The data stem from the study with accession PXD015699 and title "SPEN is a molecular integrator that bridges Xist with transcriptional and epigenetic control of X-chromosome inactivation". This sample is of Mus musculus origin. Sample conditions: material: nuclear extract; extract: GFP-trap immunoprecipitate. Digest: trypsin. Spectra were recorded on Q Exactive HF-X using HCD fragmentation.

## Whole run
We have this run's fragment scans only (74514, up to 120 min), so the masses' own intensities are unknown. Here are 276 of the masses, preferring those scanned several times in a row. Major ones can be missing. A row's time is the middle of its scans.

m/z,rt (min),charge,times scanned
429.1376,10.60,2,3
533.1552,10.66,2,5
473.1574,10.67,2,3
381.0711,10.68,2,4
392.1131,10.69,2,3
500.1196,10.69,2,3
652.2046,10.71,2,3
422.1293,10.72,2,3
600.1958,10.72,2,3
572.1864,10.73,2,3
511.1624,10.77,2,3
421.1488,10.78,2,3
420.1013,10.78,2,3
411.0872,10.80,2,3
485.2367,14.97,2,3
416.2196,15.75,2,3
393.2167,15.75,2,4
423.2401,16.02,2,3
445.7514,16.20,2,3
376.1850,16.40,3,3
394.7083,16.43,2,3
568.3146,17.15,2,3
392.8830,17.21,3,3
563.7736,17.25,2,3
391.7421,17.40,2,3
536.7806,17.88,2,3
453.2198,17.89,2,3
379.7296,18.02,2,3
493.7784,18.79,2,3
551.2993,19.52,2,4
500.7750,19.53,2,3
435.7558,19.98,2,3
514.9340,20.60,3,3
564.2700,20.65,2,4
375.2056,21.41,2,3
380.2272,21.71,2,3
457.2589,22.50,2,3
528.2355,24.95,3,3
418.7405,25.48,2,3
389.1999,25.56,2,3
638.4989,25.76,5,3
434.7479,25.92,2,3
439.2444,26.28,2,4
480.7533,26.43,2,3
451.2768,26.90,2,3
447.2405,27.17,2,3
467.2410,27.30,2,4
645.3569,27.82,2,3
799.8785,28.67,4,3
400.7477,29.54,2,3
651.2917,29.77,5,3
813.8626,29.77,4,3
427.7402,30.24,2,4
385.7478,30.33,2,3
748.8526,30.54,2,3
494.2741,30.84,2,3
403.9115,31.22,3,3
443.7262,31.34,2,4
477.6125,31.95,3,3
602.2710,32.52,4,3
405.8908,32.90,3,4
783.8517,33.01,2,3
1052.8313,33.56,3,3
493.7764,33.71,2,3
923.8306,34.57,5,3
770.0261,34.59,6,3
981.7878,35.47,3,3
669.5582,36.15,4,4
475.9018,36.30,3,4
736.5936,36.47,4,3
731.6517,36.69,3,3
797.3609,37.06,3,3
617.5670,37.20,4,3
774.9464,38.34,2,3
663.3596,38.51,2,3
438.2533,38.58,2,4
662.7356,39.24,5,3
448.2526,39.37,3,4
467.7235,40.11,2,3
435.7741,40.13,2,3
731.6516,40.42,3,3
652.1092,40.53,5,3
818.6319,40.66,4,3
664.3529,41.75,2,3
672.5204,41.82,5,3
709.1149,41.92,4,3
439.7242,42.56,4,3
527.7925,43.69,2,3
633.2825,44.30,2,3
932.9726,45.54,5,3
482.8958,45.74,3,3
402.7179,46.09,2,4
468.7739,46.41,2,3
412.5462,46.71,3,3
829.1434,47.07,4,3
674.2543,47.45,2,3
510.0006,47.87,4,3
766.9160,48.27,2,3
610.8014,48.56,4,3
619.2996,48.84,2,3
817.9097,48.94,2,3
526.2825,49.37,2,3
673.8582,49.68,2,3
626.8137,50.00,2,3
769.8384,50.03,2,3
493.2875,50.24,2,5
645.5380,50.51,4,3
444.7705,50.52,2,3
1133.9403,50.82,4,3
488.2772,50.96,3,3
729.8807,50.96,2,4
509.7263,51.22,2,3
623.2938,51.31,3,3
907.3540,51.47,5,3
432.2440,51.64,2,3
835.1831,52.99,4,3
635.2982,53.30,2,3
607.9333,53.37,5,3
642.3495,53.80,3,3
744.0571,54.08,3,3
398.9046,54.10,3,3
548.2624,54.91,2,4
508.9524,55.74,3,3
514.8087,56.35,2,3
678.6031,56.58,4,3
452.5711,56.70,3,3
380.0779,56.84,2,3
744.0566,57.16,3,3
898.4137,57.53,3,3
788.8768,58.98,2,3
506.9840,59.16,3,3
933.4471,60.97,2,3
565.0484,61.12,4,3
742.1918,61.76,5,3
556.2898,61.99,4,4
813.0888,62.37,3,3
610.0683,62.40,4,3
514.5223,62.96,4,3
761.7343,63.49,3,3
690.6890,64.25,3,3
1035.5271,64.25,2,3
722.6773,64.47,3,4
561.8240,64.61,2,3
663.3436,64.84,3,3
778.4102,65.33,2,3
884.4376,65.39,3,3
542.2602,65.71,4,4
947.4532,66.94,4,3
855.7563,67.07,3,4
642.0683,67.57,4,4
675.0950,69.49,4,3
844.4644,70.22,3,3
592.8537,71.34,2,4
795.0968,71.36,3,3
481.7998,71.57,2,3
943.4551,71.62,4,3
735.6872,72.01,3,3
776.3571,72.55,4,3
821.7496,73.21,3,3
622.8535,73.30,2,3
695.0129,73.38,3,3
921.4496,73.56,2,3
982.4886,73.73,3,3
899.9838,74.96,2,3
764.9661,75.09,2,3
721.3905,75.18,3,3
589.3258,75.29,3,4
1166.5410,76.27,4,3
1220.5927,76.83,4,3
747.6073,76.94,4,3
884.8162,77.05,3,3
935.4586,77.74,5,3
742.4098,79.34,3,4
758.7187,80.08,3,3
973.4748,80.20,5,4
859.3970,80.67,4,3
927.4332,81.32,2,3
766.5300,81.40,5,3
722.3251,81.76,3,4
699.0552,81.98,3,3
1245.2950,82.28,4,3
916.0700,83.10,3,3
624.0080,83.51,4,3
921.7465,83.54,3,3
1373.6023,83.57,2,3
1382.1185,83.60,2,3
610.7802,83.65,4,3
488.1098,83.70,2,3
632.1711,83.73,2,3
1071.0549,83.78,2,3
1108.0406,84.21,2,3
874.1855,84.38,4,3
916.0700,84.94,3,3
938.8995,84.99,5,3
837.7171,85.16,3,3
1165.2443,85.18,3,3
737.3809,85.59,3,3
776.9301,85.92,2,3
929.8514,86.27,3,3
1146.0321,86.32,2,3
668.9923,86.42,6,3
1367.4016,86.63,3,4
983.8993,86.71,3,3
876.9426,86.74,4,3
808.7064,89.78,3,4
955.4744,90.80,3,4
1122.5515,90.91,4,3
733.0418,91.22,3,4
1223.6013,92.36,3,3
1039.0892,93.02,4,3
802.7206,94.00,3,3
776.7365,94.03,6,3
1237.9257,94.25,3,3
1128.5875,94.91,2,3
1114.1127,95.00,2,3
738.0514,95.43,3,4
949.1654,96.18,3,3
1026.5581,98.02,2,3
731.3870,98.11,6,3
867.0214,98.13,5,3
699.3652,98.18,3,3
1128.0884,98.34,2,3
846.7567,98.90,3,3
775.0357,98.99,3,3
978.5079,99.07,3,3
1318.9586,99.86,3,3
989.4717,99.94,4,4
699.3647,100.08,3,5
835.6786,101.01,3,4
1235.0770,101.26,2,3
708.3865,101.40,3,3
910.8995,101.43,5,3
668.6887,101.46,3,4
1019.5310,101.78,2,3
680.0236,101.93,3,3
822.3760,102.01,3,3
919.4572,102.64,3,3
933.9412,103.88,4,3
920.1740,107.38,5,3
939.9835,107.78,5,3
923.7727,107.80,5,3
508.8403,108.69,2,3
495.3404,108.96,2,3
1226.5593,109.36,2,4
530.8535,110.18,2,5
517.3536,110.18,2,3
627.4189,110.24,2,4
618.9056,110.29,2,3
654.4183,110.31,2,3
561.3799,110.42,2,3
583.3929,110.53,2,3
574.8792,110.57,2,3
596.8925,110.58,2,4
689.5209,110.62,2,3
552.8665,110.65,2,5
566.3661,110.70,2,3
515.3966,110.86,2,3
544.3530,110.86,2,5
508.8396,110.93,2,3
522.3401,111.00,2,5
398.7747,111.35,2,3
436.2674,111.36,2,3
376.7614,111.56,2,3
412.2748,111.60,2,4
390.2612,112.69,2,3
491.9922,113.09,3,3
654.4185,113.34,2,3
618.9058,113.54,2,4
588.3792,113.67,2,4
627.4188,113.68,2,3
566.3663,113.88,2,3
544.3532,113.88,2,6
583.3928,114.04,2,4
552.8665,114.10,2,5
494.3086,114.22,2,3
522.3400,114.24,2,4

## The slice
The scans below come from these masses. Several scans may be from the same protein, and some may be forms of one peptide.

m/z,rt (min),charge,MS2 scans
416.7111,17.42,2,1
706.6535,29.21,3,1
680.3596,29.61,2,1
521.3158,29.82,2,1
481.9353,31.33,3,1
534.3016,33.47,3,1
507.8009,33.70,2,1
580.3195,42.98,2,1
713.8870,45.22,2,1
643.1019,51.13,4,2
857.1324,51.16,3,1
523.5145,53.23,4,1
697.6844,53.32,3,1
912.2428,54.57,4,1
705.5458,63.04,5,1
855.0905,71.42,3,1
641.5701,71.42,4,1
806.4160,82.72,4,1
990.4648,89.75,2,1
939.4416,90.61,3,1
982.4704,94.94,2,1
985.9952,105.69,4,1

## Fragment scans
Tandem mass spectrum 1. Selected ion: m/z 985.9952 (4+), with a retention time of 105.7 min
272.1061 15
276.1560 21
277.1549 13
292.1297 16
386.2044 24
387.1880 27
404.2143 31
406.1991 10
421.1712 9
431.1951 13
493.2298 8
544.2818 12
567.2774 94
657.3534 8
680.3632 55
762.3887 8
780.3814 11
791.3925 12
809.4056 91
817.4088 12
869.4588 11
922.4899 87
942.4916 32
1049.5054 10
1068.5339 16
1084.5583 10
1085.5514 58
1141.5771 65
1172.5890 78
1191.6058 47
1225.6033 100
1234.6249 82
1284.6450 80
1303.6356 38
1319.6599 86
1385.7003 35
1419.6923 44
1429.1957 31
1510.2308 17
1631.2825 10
Proposed peptide: ALMDLLQLAREESAEGRPWDVSVAMSYLEIYQEK
Est. probability: 0.90
Runners-up: none found
Labelled peaks:
* 1225.6033 = b22-18^2
* 567.2774 = y4
* 809.4056 = y6
* 922.4899 = y7
* 1319.6599 = b24^2
* 1234.6249 = b22^2
* 1172.5890 = y9
* 1141.5771 = b20^2
* 1085.5514 = y8
* 680.3632 = y5
* 1419.6923 = b26-18^2
* 1303.6356 = y10
* 942.4916 = b17^2
* 404.2143 = y3
* 387.1880 = y3-17
* 386.2044 = y3-18
* 276.1560 = y2
* 1510.2308 = b27^2
* 292.1297 = int. YQ
* 1068.5339 = y8-17
* 277.1549 = int. YL
* 431.1951 = b4
* 791.3925 = y6-18
* 544.2818 = b5
* 406.1991 = int. YLE
* 1631.2825 = b29^2
* 421.1712 = int. YQE
* 493.2298 = int. SYLE
* 762.3887 = b14-18^2
* 657.3534 = b6

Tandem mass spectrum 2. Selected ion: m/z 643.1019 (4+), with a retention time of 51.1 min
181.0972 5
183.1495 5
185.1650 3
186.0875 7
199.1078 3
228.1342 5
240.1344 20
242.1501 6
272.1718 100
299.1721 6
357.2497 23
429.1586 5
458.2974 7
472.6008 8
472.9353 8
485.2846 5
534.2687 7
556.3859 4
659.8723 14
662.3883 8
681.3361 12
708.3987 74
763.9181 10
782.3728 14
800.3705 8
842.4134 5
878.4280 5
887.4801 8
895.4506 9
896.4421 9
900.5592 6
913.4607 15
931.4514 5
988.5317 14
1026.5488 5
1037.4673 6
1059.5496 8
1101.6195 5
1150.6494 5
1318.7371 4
Proposed peptide: EKENTPTILQPPASYSGTVAKPLK
Est. probability: 0.90
Runners-up: none found
Labelled peaks:
* 708.3987 = y14^2
* 357.2497 = y3
* 240.1344 = b2-18
* 913.4607 = b8
* 659.8723 = y13^2
* 782.3728 = b7-18
* 763.9181 = y15-17^2
* 896.4421 = b8-17
* 895.4506 = b8-18
* 800.3705 = b7
* 472.6008 = y14^3
* 472.9353 = y14^3 13C
* 242.1501 = int. LQ
* 900.5592 = y9
* 1026.5488 = b9
* 181.0972 = int. TP-18
* 1150.6494 = y11
* 1318.7371 = y13
* 556.3859 = y5
* 199.1078 = int. TP

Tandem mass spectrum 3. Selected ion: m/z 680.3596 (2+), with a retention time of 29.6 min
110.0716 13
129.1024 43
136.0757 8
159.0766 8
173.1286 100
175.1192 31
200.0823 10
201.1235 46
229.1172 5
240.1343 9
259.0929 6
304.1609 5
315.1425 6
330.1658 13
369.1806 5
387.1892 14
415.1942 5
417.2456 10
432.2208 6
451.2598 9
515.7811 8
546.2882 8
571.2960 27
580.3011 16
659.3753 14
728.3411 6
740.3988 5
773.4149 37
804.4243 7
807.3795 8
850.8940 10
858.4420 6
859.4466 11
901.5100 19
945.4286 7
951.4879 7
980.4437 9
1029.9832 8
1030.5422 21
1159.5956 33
Proposed peptide: TVEEKNLEIER
Est. probability: 0.99
Runners-up: none found
Labelled peaks:
* 173.1286 = a2
* 201.1235 = b2
* 773.4149 = y6
* 1159.5956 = y9
* 175.1192 = y1
* 571.2960 = y9-18^2
* 901.5100 = y7
* 580.3011 = y9^2
* 659.3753 = y5
* 387.1892 = int. EEK
* 330.1658 = b3
* 417.2456 = y3
* 451.2598 = y7^2
* 546.2882 = y4
* 515.7811 = y8^2
* 259.0929 = int. EE
* 304.1609 = y2
* 229.1172 = int. VE

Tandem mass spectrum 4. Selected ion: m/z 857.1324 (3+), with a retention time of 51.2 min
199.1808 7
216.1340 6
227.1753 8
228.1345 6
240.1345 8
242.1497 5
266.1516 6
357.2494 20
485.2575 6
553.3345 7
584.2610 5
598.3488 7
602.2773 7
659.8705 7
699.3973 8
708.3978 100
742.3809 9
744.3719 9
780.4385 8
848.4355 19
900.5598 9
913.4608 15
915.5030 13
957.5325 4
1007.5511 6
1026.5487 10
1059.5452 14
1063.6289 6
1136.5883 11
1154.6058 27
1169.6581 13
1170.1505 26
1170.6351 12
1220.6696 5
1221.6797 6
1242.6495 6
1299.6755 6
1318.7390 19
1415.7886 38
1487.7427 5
The same neutral mass as scan 2, at another charge and at about the same time. The peaks in common include scan 2's b8, b9, y3, y9, y13, y13^2 and y14^2.
Proposed peptide: EKENTPTILQPPASYSGTVAKPLK
Est. probability: 0.90
Runners-up: none found
Labelled peaks:
* 708.3978 = y14^2
* 1415.7886 = y14
* 1154.6058 = b10
* 357.2494 = y3
* 1318.7390 = y13
* 913.4608 = b8
* 1136.5883 = b10-18
* 1026.5487 = b9
* 900.5598 = y9
* 240.1345 = b2-18
* 699.3973 = y14-18^2
* 227.1753 = int. IL
* 553.3345 = int. PTILQ
* 602.2773 = b5
* 199.1808 = int. IL-28
* 659.8705 = y13^2
* 1221.6797 = y12
* 266.1516 = int. PPA
* 584.2610 = b5-18
* 242.1497 = int. LQ
* 1220.6696 = y23^2

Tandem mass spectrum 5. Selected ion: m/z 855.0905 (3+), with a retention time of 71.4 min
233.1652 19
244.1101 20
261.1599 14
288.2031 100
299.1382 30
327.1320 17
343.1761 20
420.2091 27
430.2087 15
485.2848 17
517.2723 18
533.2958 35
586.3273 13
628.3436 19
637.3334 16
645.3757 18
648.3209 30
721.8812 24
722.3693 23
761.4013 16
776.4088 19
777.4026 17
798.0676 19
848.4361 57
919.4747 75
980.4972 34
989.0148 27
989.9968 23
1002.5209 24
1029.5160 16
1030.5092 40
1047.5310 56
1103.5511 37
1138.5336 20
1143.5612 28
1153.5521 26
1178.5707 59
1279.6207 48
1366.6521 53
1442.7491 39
Proposed peptide: TAGNGWFGMKAPELTDELKNDLR
Est. probability: 0.90
Runners-up: none found
Labelled peaks:
* 288.2031 = y2
* 1442.7491 = y12
* 980.4972 = y17-17^2
* 989.0148 = y17^2
* 1002.5209 = y8
* 721.8812 = y12^2
* 1138.5336 = b21^2
* 628.3436 = y5-17
* 645.3757 = y5
* 517.2723 = y4
* 327.1320 = b4-17

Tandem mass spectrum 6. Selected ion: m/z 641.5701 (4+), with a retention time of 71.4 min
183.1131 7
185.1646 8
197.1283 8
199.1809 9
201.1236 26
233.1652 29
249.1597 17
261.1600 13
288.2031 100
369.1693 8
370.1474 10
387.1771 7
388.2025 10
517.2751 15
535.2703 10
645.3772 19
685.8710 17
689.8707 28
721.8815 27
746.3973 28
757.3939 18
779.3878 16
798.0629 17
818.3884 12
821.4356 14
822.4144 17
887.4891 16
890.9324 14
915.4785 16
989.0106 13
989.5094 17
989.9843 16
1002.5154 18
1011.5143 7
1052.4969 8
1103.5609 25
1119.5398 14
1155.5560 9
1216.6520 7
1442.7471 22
The same neutral mass as scan 5, at another charge and at about the same time. Recurring here: that scan's y2, y4, y5, y8, y12, y12^2 and y17^2.
Proposed peptide: TAGNGWFGMKAPELTDELKNDLR
Est. probability: 0.99
Runners-up: none found
Labelled peaks:
* 288.2031 = y2
* 721.8815 = y12^2
* 1103.5609 = y9
* 1442.7471 = y12
* 645.3772 = y5
* 757.3939 = y13^2
* 1002.5154 = y8
* 989.5094 = y17^2 13C
* 915.4785 = y16^2
* 887.4891 = y7
* 517.2751 = y4
* 821.4356 = y14^2
* 989.0106 = y17^2
* 388.2025 = int. GMKA
* 1216.6520 = y10

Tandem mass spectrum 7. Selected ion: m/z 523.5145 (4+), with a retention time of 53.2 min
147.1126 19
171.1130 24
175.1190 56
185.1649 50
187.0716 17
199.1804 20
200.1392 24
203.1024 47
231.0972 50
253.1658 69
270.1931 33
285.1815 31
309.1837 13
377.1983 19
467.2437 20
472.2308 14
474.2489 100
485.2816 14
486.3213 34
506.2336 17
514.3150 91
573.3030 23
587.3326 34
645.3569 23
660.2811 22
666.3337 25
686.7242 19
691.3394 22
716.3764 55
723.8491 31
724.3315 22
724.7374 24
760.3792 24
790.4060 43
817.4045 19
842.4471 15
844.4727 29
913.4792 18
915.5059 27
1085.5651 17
Proposed peptide: LRPFMDGETEAKELPCVR
Est. probability: 0.99
Runners-up: none found
Labelled peaks:
* 474.2489 = y4
* 514.3150 = b4
* 253.1658 = b2-17
* 175.1190 = y1
* 716.3764 = y6
* 231.0972 = int. ET
* 203.1024 = int. ET-28
* 486.3213 = a4
* 587.3326 = y5
* 270.1931 = b2
* 723.8491 = y13^2
* 844.4727 = y7
* 915.5059 = y8
* 666.3337 = y12^2
* 200.1392 = int. AK
* 760.3792 = b6
* 573.3030 = y10^2
* 645.3569 = b5
* 377.1983 = y3
* 817.4045 = b7
* 187.0716 = int. GE

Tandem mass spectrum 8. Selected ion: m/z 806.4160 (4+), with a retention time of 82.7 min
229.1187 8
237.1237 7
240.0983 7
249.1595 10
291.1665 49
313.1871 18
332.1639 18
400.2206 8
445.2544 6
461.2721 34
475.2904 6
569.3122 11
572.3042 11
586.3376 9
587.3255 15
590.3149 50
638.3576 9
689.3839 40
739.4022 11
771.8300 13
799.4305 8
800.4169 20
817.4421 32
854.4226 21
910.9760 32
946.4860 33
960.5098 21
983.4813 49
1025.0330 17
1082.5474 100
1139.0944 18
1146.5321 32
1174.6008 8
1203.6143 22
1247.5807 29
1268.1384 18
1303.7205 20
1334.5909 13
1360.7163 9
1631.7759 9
Proposed peptide: AQLIVGWRELHGPFSEVEDLEQVEGISGK
Est. probability: 0.90
Runners-up: none found
Labelled peaks:
* 1082.5474 = b19^2
* 590.3149 = y6
* 291.1665 = y3
* 689.3839 = y7
* 461.2721 = y5
* 946.4860 = y9
* 817.4421 = y8
* 910.9760 = b16^2
* 1203.6143 = b21^2
* 960.5098 = b17^2
* 1303.7205 = b11
* 800.4169 = y8-17
* 1139.0944 = b20^2
* 313.1871 = b3
* 1025.0330 = b18^2
* 572.3042 = y6-18
* 799.4305 = y8-18
* 229.1187 = int. EV
* 400.2206 = y8-18^2
* 1174.6008 = y11

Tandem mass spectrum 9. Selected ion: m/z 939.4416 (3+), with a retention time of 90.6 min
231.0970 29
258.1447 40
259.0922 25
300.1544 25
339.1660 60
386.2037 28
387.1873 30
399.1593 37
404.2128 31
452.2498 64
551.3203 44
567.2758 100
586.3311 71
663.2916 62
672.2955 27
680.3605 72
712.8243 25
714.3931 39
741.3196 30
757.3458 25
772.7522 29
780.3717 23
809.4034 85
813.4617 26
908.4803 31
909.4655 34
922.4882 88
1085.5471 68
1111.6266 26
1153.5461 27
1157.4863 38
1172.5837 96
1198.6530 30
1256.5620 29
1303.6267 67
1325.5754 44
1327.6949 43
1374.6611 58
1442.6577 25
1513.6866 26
Compared with scan 1, the neutral mass is about 1124.65 Da lighter. Shared peaks include scan 1's y3, y4, y5, y6, y7, y8, y9 and y10. Shifted by that mass, divided by the ion's charge: that scan's b22^2 to 672.2955 (b12^2 here), b24^2 to 757.3458 (b14^2 here).
Proposed peptide: EESAEGRPWDVSVAMSYLEIYQEK
Est. probability: 0.99
Runners-up: none found
Labelled peaks:
* 567.2758 = y4
* 1172.5837 = y9
* 922.4882 = y7
* 809.4034 = y6
* 680.3605 = y5
* 1085.5471 = y8
* 1303.6267 = y10
* 663.2916 = b12-18^2
* 1374.6611 = y11
* 1325.5754 = b12-18
* 258.1447 = y2-18
* 1157.4863 = b10
* 404.2128 = y3
* 741.3196 = b7-18
* 387.1873 = y3-17
* 231.0970 = a2
* 1256.5620 = b11
* 386.2037 = y3-18
* 672.2955 = b12^2
* 1513.6866 = b14
* 1442.6577 = b13
* 712.8243 = b13-18^2
* 259.0922 = b2
* 757.3458 = b14^2

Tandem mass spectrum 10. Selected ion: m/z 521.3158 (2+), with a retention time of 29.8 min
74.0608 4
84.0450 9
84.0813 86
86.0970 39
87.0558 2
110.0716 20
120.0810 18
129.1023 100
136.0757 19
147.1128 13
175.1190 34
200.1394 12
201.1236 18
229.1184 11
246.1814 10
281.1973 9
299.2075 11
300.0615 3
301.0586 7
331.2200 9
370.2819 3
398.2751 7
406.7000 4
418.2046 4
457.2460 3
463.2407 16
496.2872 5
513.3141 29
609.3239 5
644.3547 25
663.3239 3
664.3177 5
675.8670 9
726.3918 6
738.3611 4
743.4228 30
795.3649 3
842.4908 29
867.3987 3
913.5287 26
Proposed peptide: KAVVMPLQR
Est. probability: 0.99
Runners-up: none found
Labelled peaks:
* 84.0813 = immonium K-17
* 86.0970 = immonium L/I
* 175.1190 = y1
* 743.4228 = y6
* 513.3141 = y4
* 842.4908 = y7
* 913.5287 = y8
* 644.3547 = y5
* 200.1394 = b2
* 299.2075 = b3
* 84.0450 = immonium Q-17
* 281.1973 = b3-18
* 398.2751 = b4
* 726.3918 = y6-17
* 496.2872 = y4-17
* 370.2819 = a4

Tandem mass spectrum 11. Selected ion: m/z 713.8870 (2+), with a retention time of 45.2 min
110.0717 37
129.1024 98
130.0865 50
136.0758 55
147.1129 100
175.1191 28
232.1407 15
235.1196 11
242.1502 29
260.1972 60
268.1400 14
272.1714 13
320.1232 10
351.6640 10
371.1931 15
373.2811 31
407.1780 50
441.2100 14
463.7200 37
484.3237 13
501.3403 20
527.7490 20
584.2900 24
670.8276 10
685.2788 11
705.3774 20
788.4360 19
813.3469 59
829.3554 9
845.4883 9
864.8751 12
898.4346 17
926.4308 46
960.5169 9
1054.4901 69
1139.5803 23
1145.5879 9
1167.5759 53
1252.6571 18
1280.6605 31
Proposed peptide: (-17.03)-QRESSNQIQLLK
Est. probability: 0.99
Runners-up: none found
Labelled peaks:
* 147.1129 = y1
* 129.1024 = y1-18
* 1054.4901 = b9
* 260.1972 = y2
* 813.3469 = b7
* 1167.5759 = b10
* 130.0865 = y1-17
* 407.1780 = b7^2
* 926.4308 = b8
* 463.7200 = b8^2
* 1280.6605 = b11
* 373.2811 = y3
* 242.1502 = int. QI
* 584.2900 = b10^2
* 1139.5803 = a10
* 527.7490 = b9^2
* 705.3774 = prec-17^2
* 501.3403 = y4
* 1252.6571 = a11
* 898.4346 = a8
* 268.1400 = b2

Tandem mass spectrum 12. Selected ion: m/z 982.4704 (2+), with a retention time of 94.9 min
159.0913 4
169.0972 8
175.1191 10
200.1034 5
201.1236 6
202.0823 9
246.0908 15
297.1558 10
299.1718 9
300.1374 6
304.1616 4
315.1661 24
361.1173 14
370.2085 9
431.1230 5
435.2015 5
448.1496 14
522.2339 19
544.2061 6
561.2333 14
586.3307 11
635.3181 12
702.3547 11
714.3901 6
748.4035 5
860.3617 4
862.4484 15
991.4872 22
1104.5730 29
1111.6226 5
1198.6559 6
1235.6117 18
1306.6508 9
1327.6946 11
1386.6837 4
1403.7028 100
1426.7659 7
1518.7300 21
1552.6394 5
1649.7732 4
Proposed peptide: LSNMDPAMLENLLSMER
Est. probability: 0.99
Runners-up: none found
Labelled peaks:
* 1403.7028 = y12
* 1104.5730 = y9
* 315.1661 = b3
* 991.4872 = y8
* 1518.7300 = y13
* 522.2339 = y4
* 1235.6117 = y10
* 862.4484 = y7
* 246.0908 = int. NM
* 561.2333 = b5
* 361.1173 = int. NMD
* 448.1496 = int. SNMD
* 635.3181 = y5
* 702.3547 = y12^2
* 297.1558 = b3-18
* 175.1191 = y1
* 1306.6508 = y11
* 202.0823 = int. SN
* 169.0972 = int. PA
* 300.1374 = int. PAM
* 201.1236 = b2
* 544.2061 = b5-17
* 435.2015 = y3
* 748.4035 = y6
* 1649.7732 = y14
* 1386.6837 = y12-17
* 304.1616 = y2
* 860.3617 = b8

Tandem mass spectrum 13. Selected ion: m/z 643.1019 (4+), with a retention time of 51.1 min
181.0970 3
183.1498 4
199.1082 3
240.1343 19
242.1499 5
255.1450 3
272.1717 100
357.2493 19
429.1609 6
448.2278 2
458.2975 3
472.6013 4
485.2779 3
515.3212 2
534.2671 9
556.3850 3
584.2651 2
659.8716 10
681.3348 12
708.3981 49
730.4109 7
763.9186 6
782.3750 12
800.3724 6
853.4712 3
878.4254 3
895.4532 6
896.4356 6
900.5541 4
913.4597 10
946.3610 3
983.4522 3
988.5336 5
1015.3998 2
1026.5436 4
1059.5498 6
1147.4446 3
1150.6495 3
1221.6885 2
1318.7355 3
The same precursor as scan 2 and at about the same time. Shared peaks include that scan's y3, y5, y9, y11, y13, y13^2, y14^2 and y14^3.
Proposed peptide: EKENTPTILQPPASYSGTVAKPLK
Est. probability: 0.90
Runners-up: none found
Labelled peaks:
* 708.3981 = y14^2
* 357.2493 = y3
* 240.1343 = b2-18
* 782.3750 = b7-18
* 659.8716 = y13^2
* 913.4597 = b8
* 800.3724 = b7
* 763.9186 = y15-17^2
* 896.4356 = b8-17
* 895.4532 = b8-18
* 242.1499 = int. LQ
* 472.6013 = y14^3
* 900.5541 = y9
* 1026.5436 = b9
* 556.3850 = y5
* 181.0970 = int. TP-18
* 1150.6495 = y11
* 1318.7355 = y13
* 199.1082 = int. TP
* 584.2651 = b5-18
* 1221.6885 = y12
* 448.2278 = b8-18^2

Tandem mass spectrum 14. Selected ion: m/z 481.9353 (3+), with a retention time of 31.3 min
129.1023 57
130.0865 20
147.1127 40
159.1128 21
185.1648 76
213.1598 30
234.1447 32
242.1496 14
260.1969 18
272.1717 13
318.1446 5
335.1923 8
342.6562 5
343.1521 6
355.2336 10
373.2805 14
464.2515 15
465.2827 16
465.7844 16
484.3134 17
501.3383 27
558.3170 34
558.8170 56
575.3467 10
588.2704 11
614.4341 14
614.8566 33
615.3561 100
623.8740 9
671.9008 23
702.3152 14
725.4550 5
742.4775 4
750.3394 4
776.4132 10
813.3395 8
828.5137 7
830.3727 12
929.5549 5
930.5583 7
Against scan 11, this peptide measures about 17.02 Da heavier. The peaks in common include that scan's y1, y2, y3 and y4. Shifted by that mass: scan 11's b7 to 830.3727.
Proposed peptide: QRESSNQIQLLK
Est. probability: 0.99
Runners-up: none found
Labelled peaks:
* 129.1023 = y1-18
* 147.1127 = y1
* 501.3383 = y4
* 130.0865 = y1-17
* 260.1969 = y2
* 484.3134 = y4-17
* 702.3152 = b6
* 373.2805 = y3
* 830.3727 = b7
* 588.2704 = b5
* 355.2336 = int. IQL
* 813.3395 = b7-17
* 343.1521 = b6-17^2
* 342.6562 = b6-18^2
* 725.4550 = y6-17
* 742.4775 = y6

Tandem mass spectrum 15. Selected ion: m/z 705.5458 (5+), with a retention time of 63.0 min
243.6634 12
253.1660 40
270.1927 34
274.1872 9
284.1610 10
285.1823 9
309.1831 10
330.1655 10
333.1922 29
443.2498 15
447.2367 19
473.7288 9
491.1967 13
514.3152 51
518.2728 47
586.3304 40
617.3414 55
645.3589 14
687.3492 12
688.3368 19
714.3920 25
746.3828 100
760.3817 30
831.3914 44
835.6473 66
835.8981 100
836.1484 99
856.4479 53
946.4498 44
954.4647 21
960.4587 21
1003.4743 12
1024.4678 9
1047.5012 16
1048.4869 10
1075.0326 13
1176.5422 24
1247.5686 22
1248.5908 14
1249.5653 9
Against scan 7, this peptide measures about 1432.66 Da heavier. Shared peaks include that scan's b2, b4, b5 and b6.
Proposed peptide: LRPFMDGETEAKELP(+15.99)CVRAIDSCSLEVANWK
Est. probability: 0.90
Runners-up: none found
Labelled peaks:
* 746.3828 = y6
* 617.3414 = y5
* 514.3152 = b4
* 518.2728 = y4
* 946.4498 = b8
* 253.1660 = b2-17
* 270.1927 = b2
* 760.3817 = b6
* 333.1922 = y2
* 1176.5422 = b10
* 1247.5686 = b11
* 960.4587 = y26^3
* 447.2367 = y3
* 688.3368 = b12^2
* 1047.5012 = b9
* 645.3589 = b5
* 491.1967 = int. PFMD
* 1075.0326 = y19^2
* 330.1655 = int. SLE
* 473.7288 = b8^2

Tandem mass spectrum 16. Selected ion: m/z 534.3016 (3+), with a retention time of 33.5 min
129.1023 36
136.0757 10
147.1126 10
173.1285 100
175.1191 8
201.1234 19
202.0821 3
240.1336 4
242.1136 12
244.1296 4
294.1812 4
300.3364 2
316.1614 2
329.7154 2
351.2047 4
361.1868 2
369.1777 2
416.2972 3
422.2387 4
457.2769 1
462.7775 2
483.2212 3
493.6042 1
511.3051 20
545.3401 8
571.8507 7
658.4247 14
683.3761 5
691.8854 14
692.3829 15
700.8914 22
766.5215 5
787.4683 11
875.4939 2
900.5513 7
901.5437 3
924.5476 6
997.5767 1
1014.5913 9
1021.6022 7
Relative to scan 3, the neutral mass is about 241.18 Da heavier. The peaks in common include that scan's b2. Moved by the same mass: scan 3's y1 to 416.2972 (y3 here), y2 to 545.3401 (y4 here), y3 to 658.4247 (y5 here), y4 to 787.4683 (y6 here), y5 to 900.5513 (y7 here).
Proposed peptide: TVEEKNLEIERLK
Est. probability: 0.99
Runners-up: none found
Labelled peaks:
* 173.1285 = a2
* 129.1023 = y1-18
* 700.8914 = y11^2
* 201.1234 = b2
* 692.3829 = y11-17^2
* 691.8854 = y11-18^2
* 658.4247 = y5
* 787.4683 = y6
* 147.1126 = y1
* 1014.5913 = y8
* 545.3401 = y4
* 571.8507 = y9^2
* 900.5513 = y7
* 416.2972 = y3
* 329.7154 = y5^2
* 997.5767 = y8-17

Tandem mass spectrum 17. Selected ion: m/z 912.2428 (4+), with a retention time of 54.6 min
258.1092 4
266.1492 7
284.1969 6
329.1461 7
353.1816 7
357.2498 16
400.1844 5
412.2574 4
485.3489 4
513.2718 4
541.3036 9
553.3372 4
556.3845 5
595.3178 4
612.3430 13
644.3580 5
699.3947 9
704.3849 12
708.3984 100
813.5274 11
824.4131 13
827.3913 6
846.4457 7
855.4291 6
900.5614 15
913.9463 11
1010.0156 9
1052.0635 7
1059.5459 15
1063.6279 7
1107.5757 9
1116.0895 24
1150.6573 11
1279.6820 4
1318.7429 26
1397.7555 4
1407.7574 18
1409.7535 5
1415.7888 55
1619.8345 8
Relative to scan 2, this peptide measures about 1076.56 Da heavier. Recurring here: that scan's y3, y5, y9, y11, y13 and y14^2.
Proposed peptide: VLAQEAPDPREKENTPTILQPPASYSGTVAKPLK
Est. probability: 0.90
Runners-up: none found
Labelled peaks:
* 708.3984 = y14^2
* 1415.7888 = y14
* 1318.7429 = y13
* 1116.0895 = b20^2
* 357.2498 = y3
* 1059.5459 = b10-18
* 900.5614 = y9
* 612.3430 = b6
* 824.4131 = b8
* 1150.6573 = y11
* 813.5274 = y8
* 541.3036 = b5
* 1107.5757 = b20-17^2
* 699.3947 = y14-18^2
* 1063.6279 = y10
* 329.1461 = int. AQE
* 1052.0635 = b19^2
* 266.1492 = int. PPA
* 353.1816 = int. PPAS
* 284.1969 = b3
* 556.3845 = y5
* 400.1844 = int. AQEA
* 595.3178 = b6-17
* 412.2574 = b4
* 485.3489 = y4
* 258.1092 = int. QE
* 553.3372 = int. PTILQ
* 1397.7555 = y14-18

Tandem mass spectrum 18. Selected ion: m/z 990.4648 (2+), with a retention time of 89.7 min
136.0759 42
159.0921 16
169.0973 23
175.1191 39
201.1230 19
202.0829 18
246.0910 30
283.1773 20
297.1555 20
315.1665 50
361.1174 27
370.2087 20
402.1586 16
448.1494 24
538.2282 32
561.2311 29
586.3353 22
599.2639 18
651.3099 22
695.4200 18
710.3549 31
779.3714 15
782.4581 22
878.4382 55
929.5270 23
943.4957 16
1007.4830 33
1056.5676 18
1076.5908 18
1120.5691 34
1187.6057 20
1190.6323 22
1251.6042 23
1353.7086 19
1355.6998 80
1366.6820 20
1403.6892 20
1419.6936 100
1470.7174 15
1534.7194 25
Compared with scan 12, this peptide measures about 15.99 Da heavier. Recurring here: scan 12's b2, b3, b5 and y1. Moved by the same mass: that scan's y4 to 538.2282, y5 to 651.3099, y7 to 878.4382, y8 to 1007.4830, y9 to 1120.5691.
Proposed peptide: LSNMDPAMLENLLSM(+15.99)ER
Est. probability: 0.99
Runners-up: none found
Labelled peaks:
* 1419.6936 = y12
* 1355.6998 = y12-64
* 878.4382 = y7
* 315.1665 = b3
* 175.1191 = y1
* 1120.5691 = y9
* 1007.4830 = y8
* 538.2282 = y4
* 710.3549 = y12^2
* 246.0910 = int. NM
* 561.2311 = b5
* 361.1174 = int. NMD
* 1534.7194 = y13
* 448.1494 = int. SNMD
* 169.0973 = int. PA
* 1251.6042 = y10
* 651.3099 = y5
* 297.1555 = b3-18
* 1187.6057 = y10-64
* 201.1230 = b2
* 1056.5676 = y9-64
* 202.0829 = int. SN
* 1470.7174 = y13-64

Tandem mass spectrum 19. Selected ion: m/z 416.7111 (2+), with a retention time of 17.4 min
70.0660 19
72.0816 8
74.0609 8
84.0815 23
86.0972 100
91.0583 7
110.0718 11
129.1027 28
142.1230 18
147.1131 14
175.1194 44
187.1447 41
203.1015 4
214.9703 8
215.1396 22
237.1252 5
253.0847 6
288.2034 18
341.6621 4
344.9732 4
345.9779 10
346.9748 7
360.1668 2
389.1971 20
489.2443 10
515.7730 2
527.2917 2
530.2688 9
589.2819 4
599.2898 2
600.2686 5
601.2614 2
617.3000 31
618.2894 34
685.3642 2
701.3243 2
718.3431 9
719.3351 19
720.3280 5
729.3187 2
Proposed peptide: LTEANER
Est. probability: 0.70
Runners-up: none found
Labelled peaks:
* 86.0972 = immonium L/I
* 175.1194 = y1
* 187.1447 = a2
* 618.2894 = y5
* 215.1396 = b2
* 719.3351 = y6
* 489.2443 = y4
* 74.0609 = immonium T
* 601.2614 = y5-17
* 360.1668 = y6^2
* 701.3243 = y6-18

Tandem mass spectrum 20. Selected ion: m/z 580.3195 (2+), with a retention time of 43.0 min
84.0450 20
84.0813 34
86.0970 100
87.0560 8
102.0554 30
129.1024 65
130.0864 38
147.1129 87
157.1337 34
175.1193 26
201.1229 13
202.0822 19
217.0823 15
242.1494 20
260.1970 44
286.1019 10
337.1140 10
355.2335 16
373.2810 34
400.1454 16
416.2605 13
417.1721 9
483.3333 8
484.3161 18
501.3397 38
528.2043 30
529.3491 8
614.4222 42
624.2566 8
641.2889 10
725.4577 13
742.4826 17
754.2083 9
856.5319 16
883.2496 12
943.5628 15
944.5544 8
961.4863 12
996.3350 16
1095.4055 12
Compared with scan 14, this peptide measures about 284.16 Da lighter. Shared peaks include that scan's y1, y2, y3, y4 and y6.
Proposed peptide: ESSNQIQLLK
Est. probability: 0.99
Runners-up: none found
Labelled peaks:
* 86.0970 = immonium L/I
* 147.1129 = y1
* 129.1024 = y1-18
* 260.1970 = y2
* 614.4222 = y5
* 130.0864 = y1-17
* 501.3397 = y4
* 373.2810 = y3
* 84.0813 = immonium K-17
* 528.2043 = b5-18
* 102.0554 = a1
* 242.1494 = int. QI
* 84.0450 = immonium E-18
* 202.0822 = int. SN
* 484.3161 = y4-17
* 742.4826 = y6
* 355.2335 = int. IQL
* 856.5319 = y7
* 400.1454 = b4-18
* 943.5628 = y8
* 217.0823 = b2
* 725.4577 = y6-17
* 641.2889 = b6-18
* 286.1019 = b3-18
* 417.1721 = int. SSNQ
* 87.0560 = immonium N

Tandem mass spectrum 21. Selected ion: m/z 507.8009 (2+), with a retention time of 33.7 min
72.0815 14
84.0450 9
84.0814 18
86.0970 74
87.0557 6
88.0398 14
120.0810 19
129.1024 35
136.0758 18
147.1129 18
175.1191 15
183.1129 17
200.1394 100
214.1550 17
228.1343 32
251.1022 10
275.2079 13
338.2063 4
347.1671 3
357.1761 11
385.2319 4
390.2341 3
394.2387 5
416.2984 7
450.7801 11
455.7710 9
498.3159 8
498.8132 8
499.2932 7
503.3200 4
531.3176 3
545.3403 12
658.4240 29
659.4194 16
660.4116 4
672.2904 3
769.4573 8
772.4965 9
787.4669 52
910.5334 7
Compared with scan 16, this peptide measures about 586.30 Da lighter. The peaks in common include scan 16's y1, y3, y4, y5 and y6.
Proposed peptide: NLEIERLK
Est. probability: 0.99
Runners-up: none found
Labelled peaks:
* 200.1394 = a2
* 86.0970 = immonium L/I
* 787.4669 = y6
* 129.1024 = y1-18
* 228.1343 = b2
* 658.4240 = y5
* 147.1129 = y1
* 84.0814 = immonium K-17
* 545.3403 = y4
* 357.1761 = b3
* 450.7801 = y7^2
* 84.0450 = immonium E-18
* 769.4573 = y6-18
* 416.2984 = y3
* 87.0557 = a1
* 394.2387 = y6^2
* 385.2319 = y6-18^2

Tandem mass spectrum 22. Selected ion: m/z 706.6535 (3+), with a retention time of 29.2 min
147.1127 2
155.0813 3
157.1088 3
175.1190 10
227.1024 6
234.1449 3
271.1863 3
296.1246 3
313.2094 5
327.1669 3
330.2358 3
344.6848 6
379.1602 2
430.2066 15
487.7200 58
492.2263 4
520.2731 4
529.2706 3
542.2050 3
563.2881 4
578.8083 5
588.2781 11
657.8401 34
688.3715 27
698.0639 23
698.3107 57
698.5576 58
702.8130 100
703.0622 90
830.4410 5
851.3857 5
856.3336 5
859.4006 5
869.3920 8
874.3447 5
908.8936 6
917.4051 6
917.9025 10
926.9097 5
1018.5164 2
Proposed peptide: GPEEESTGSPESTAAPASASQK
Est. probability: 0.90
Runners-up: none found
Labelled peaks:
* 688.3715 = y7
* 344.6848 = y7^2
* 874.3447 = b9
* 856.3336 = b9-18
* 830.4410 = y9
* 520.2731 = y5
* 542.2050 = b5
* 155.0813 = b2
* 147.1127 = y1
* 1018.5164 = y11

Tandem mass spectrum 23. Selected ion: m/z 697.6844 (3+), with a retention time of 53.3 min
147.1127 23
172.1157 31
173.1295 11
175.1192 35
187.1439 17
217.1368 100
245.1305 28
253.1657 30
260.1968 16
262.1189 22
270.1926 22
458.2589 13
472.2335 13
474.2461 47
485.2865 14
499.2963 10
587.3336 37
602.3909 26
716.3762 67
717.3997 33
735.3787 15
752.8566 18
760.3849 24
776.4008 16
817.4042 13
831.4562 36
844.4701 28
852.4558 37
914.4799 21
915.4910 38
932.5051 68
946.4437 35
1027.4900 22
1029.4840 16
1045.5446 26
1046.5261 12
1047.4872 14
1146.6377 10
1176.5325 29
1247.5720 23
Same neutral mass as scan 7, at another charge and at about the same time. Shared peaks include that scan's b2, b6, b7, y1, y4, y5, y6 and y7.
Proposed peptide: LRPFMDGETEAKELPCVR
Est. probability: 0.99
Runners-up: none found
Labelled peaks:
* 716.3762 = y6
* 474.2461 = y4
* 587.3336 = y5
* 175.1192 = y1
* 946.4437 = b8
* 253.1657 = b2-17
* 1176.5325 = b10
* 844.4701 = y7
* 760.3849 = b6
* 1247.5720 = b11
* 270.1926 = b2
* 752.8566 = b13^2
* 1029.4840 = b9-18
* 1047.4872 = b9
* 817.4042 = b7
* 458.2589 = y8^2
Probably mixed in: MIQDGKGDVTITNDGATILK (3+, m/z 697.37): y1 147.1127, b2 245.1305, y2 260.1968, y6 602.3909, y8 831.4562, y9 932.5051, y11 1146.6377

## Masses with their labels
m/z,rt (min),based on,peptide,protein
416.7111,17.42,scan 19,LTEANER (uncertain),"Gemin5, if the peptide is right"
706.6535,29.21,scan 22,GPEEESTGSPESTAAPASASQK,Kif22
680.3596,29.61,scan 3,TVEEKNLEIER,Kif22
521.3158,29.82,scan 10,KAVVMPLQR,Kif22
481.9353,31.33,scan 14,QRESSNQIQLLK,Kif22
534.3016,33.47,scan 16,TVEEKNLEIERLK,Kif22
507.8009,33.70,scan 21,NLEIERLK,Kif22
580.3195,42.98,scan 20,ESSNQIQLLK,Kif22
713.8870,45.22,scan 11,(-17.03)-QRESSNQIQLLK,Kif22
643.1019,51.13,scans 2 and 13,EKENTPTILQPPASYSGTVAKPLK,Kif22
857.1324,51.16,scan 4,EKENTPTILQPPASYSGTVAKPLK,Kif22
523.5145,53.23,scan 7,LRPFMDGETEAKELPCVR,Kif22
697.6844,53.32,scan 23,LRPFMDGETEAKELPCVR,Kif22
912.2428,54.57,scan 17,VLAQEAPDPREKENTPTILQPPASYSGTVAKPLK,Kif22
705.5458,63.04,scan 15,LRPFMDGETEAKELP(+15.99)CVRAIDSCSLEVANWK,Kif22
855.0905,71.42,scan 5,TAGNGWFGMKAPELTDELKNDLR,Dnttip2
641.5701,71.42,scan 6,TAGNGWFGMKAPELTDELKNDLR,Dnttip2
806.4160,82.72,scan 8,AQLIVGWRELHGPFSEVEDLEQVEGISGK,Kif22
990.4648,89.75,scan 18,LSNMDPAMLENLLSM(+15.99)ER,Kif22
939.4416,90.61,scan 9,EESAEGRPWDVSVAMSYLEIYQEK,Kif22
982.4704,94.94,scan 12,LSNMDPAMLENLLSMER,Kif22
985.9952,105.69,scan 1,ALMDLLQLAREESAEGRPWDVSVAMSYLEIYQEK,Kif22

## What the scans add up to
- Scans 1, 2, 3, 4, 7, 8, 9, 10, 11, 12, 13, 14, 15, 16, 17, 18, 20, 21, 22 and 23: 15 peptides of Kinesin-like protein KIF22 (Kif22, Q3V300). These scans cover residues 45-75, 145-178, 399-420, 427-443, 469-481, 491-533, 537-548 and 610-638 of its 660 residues.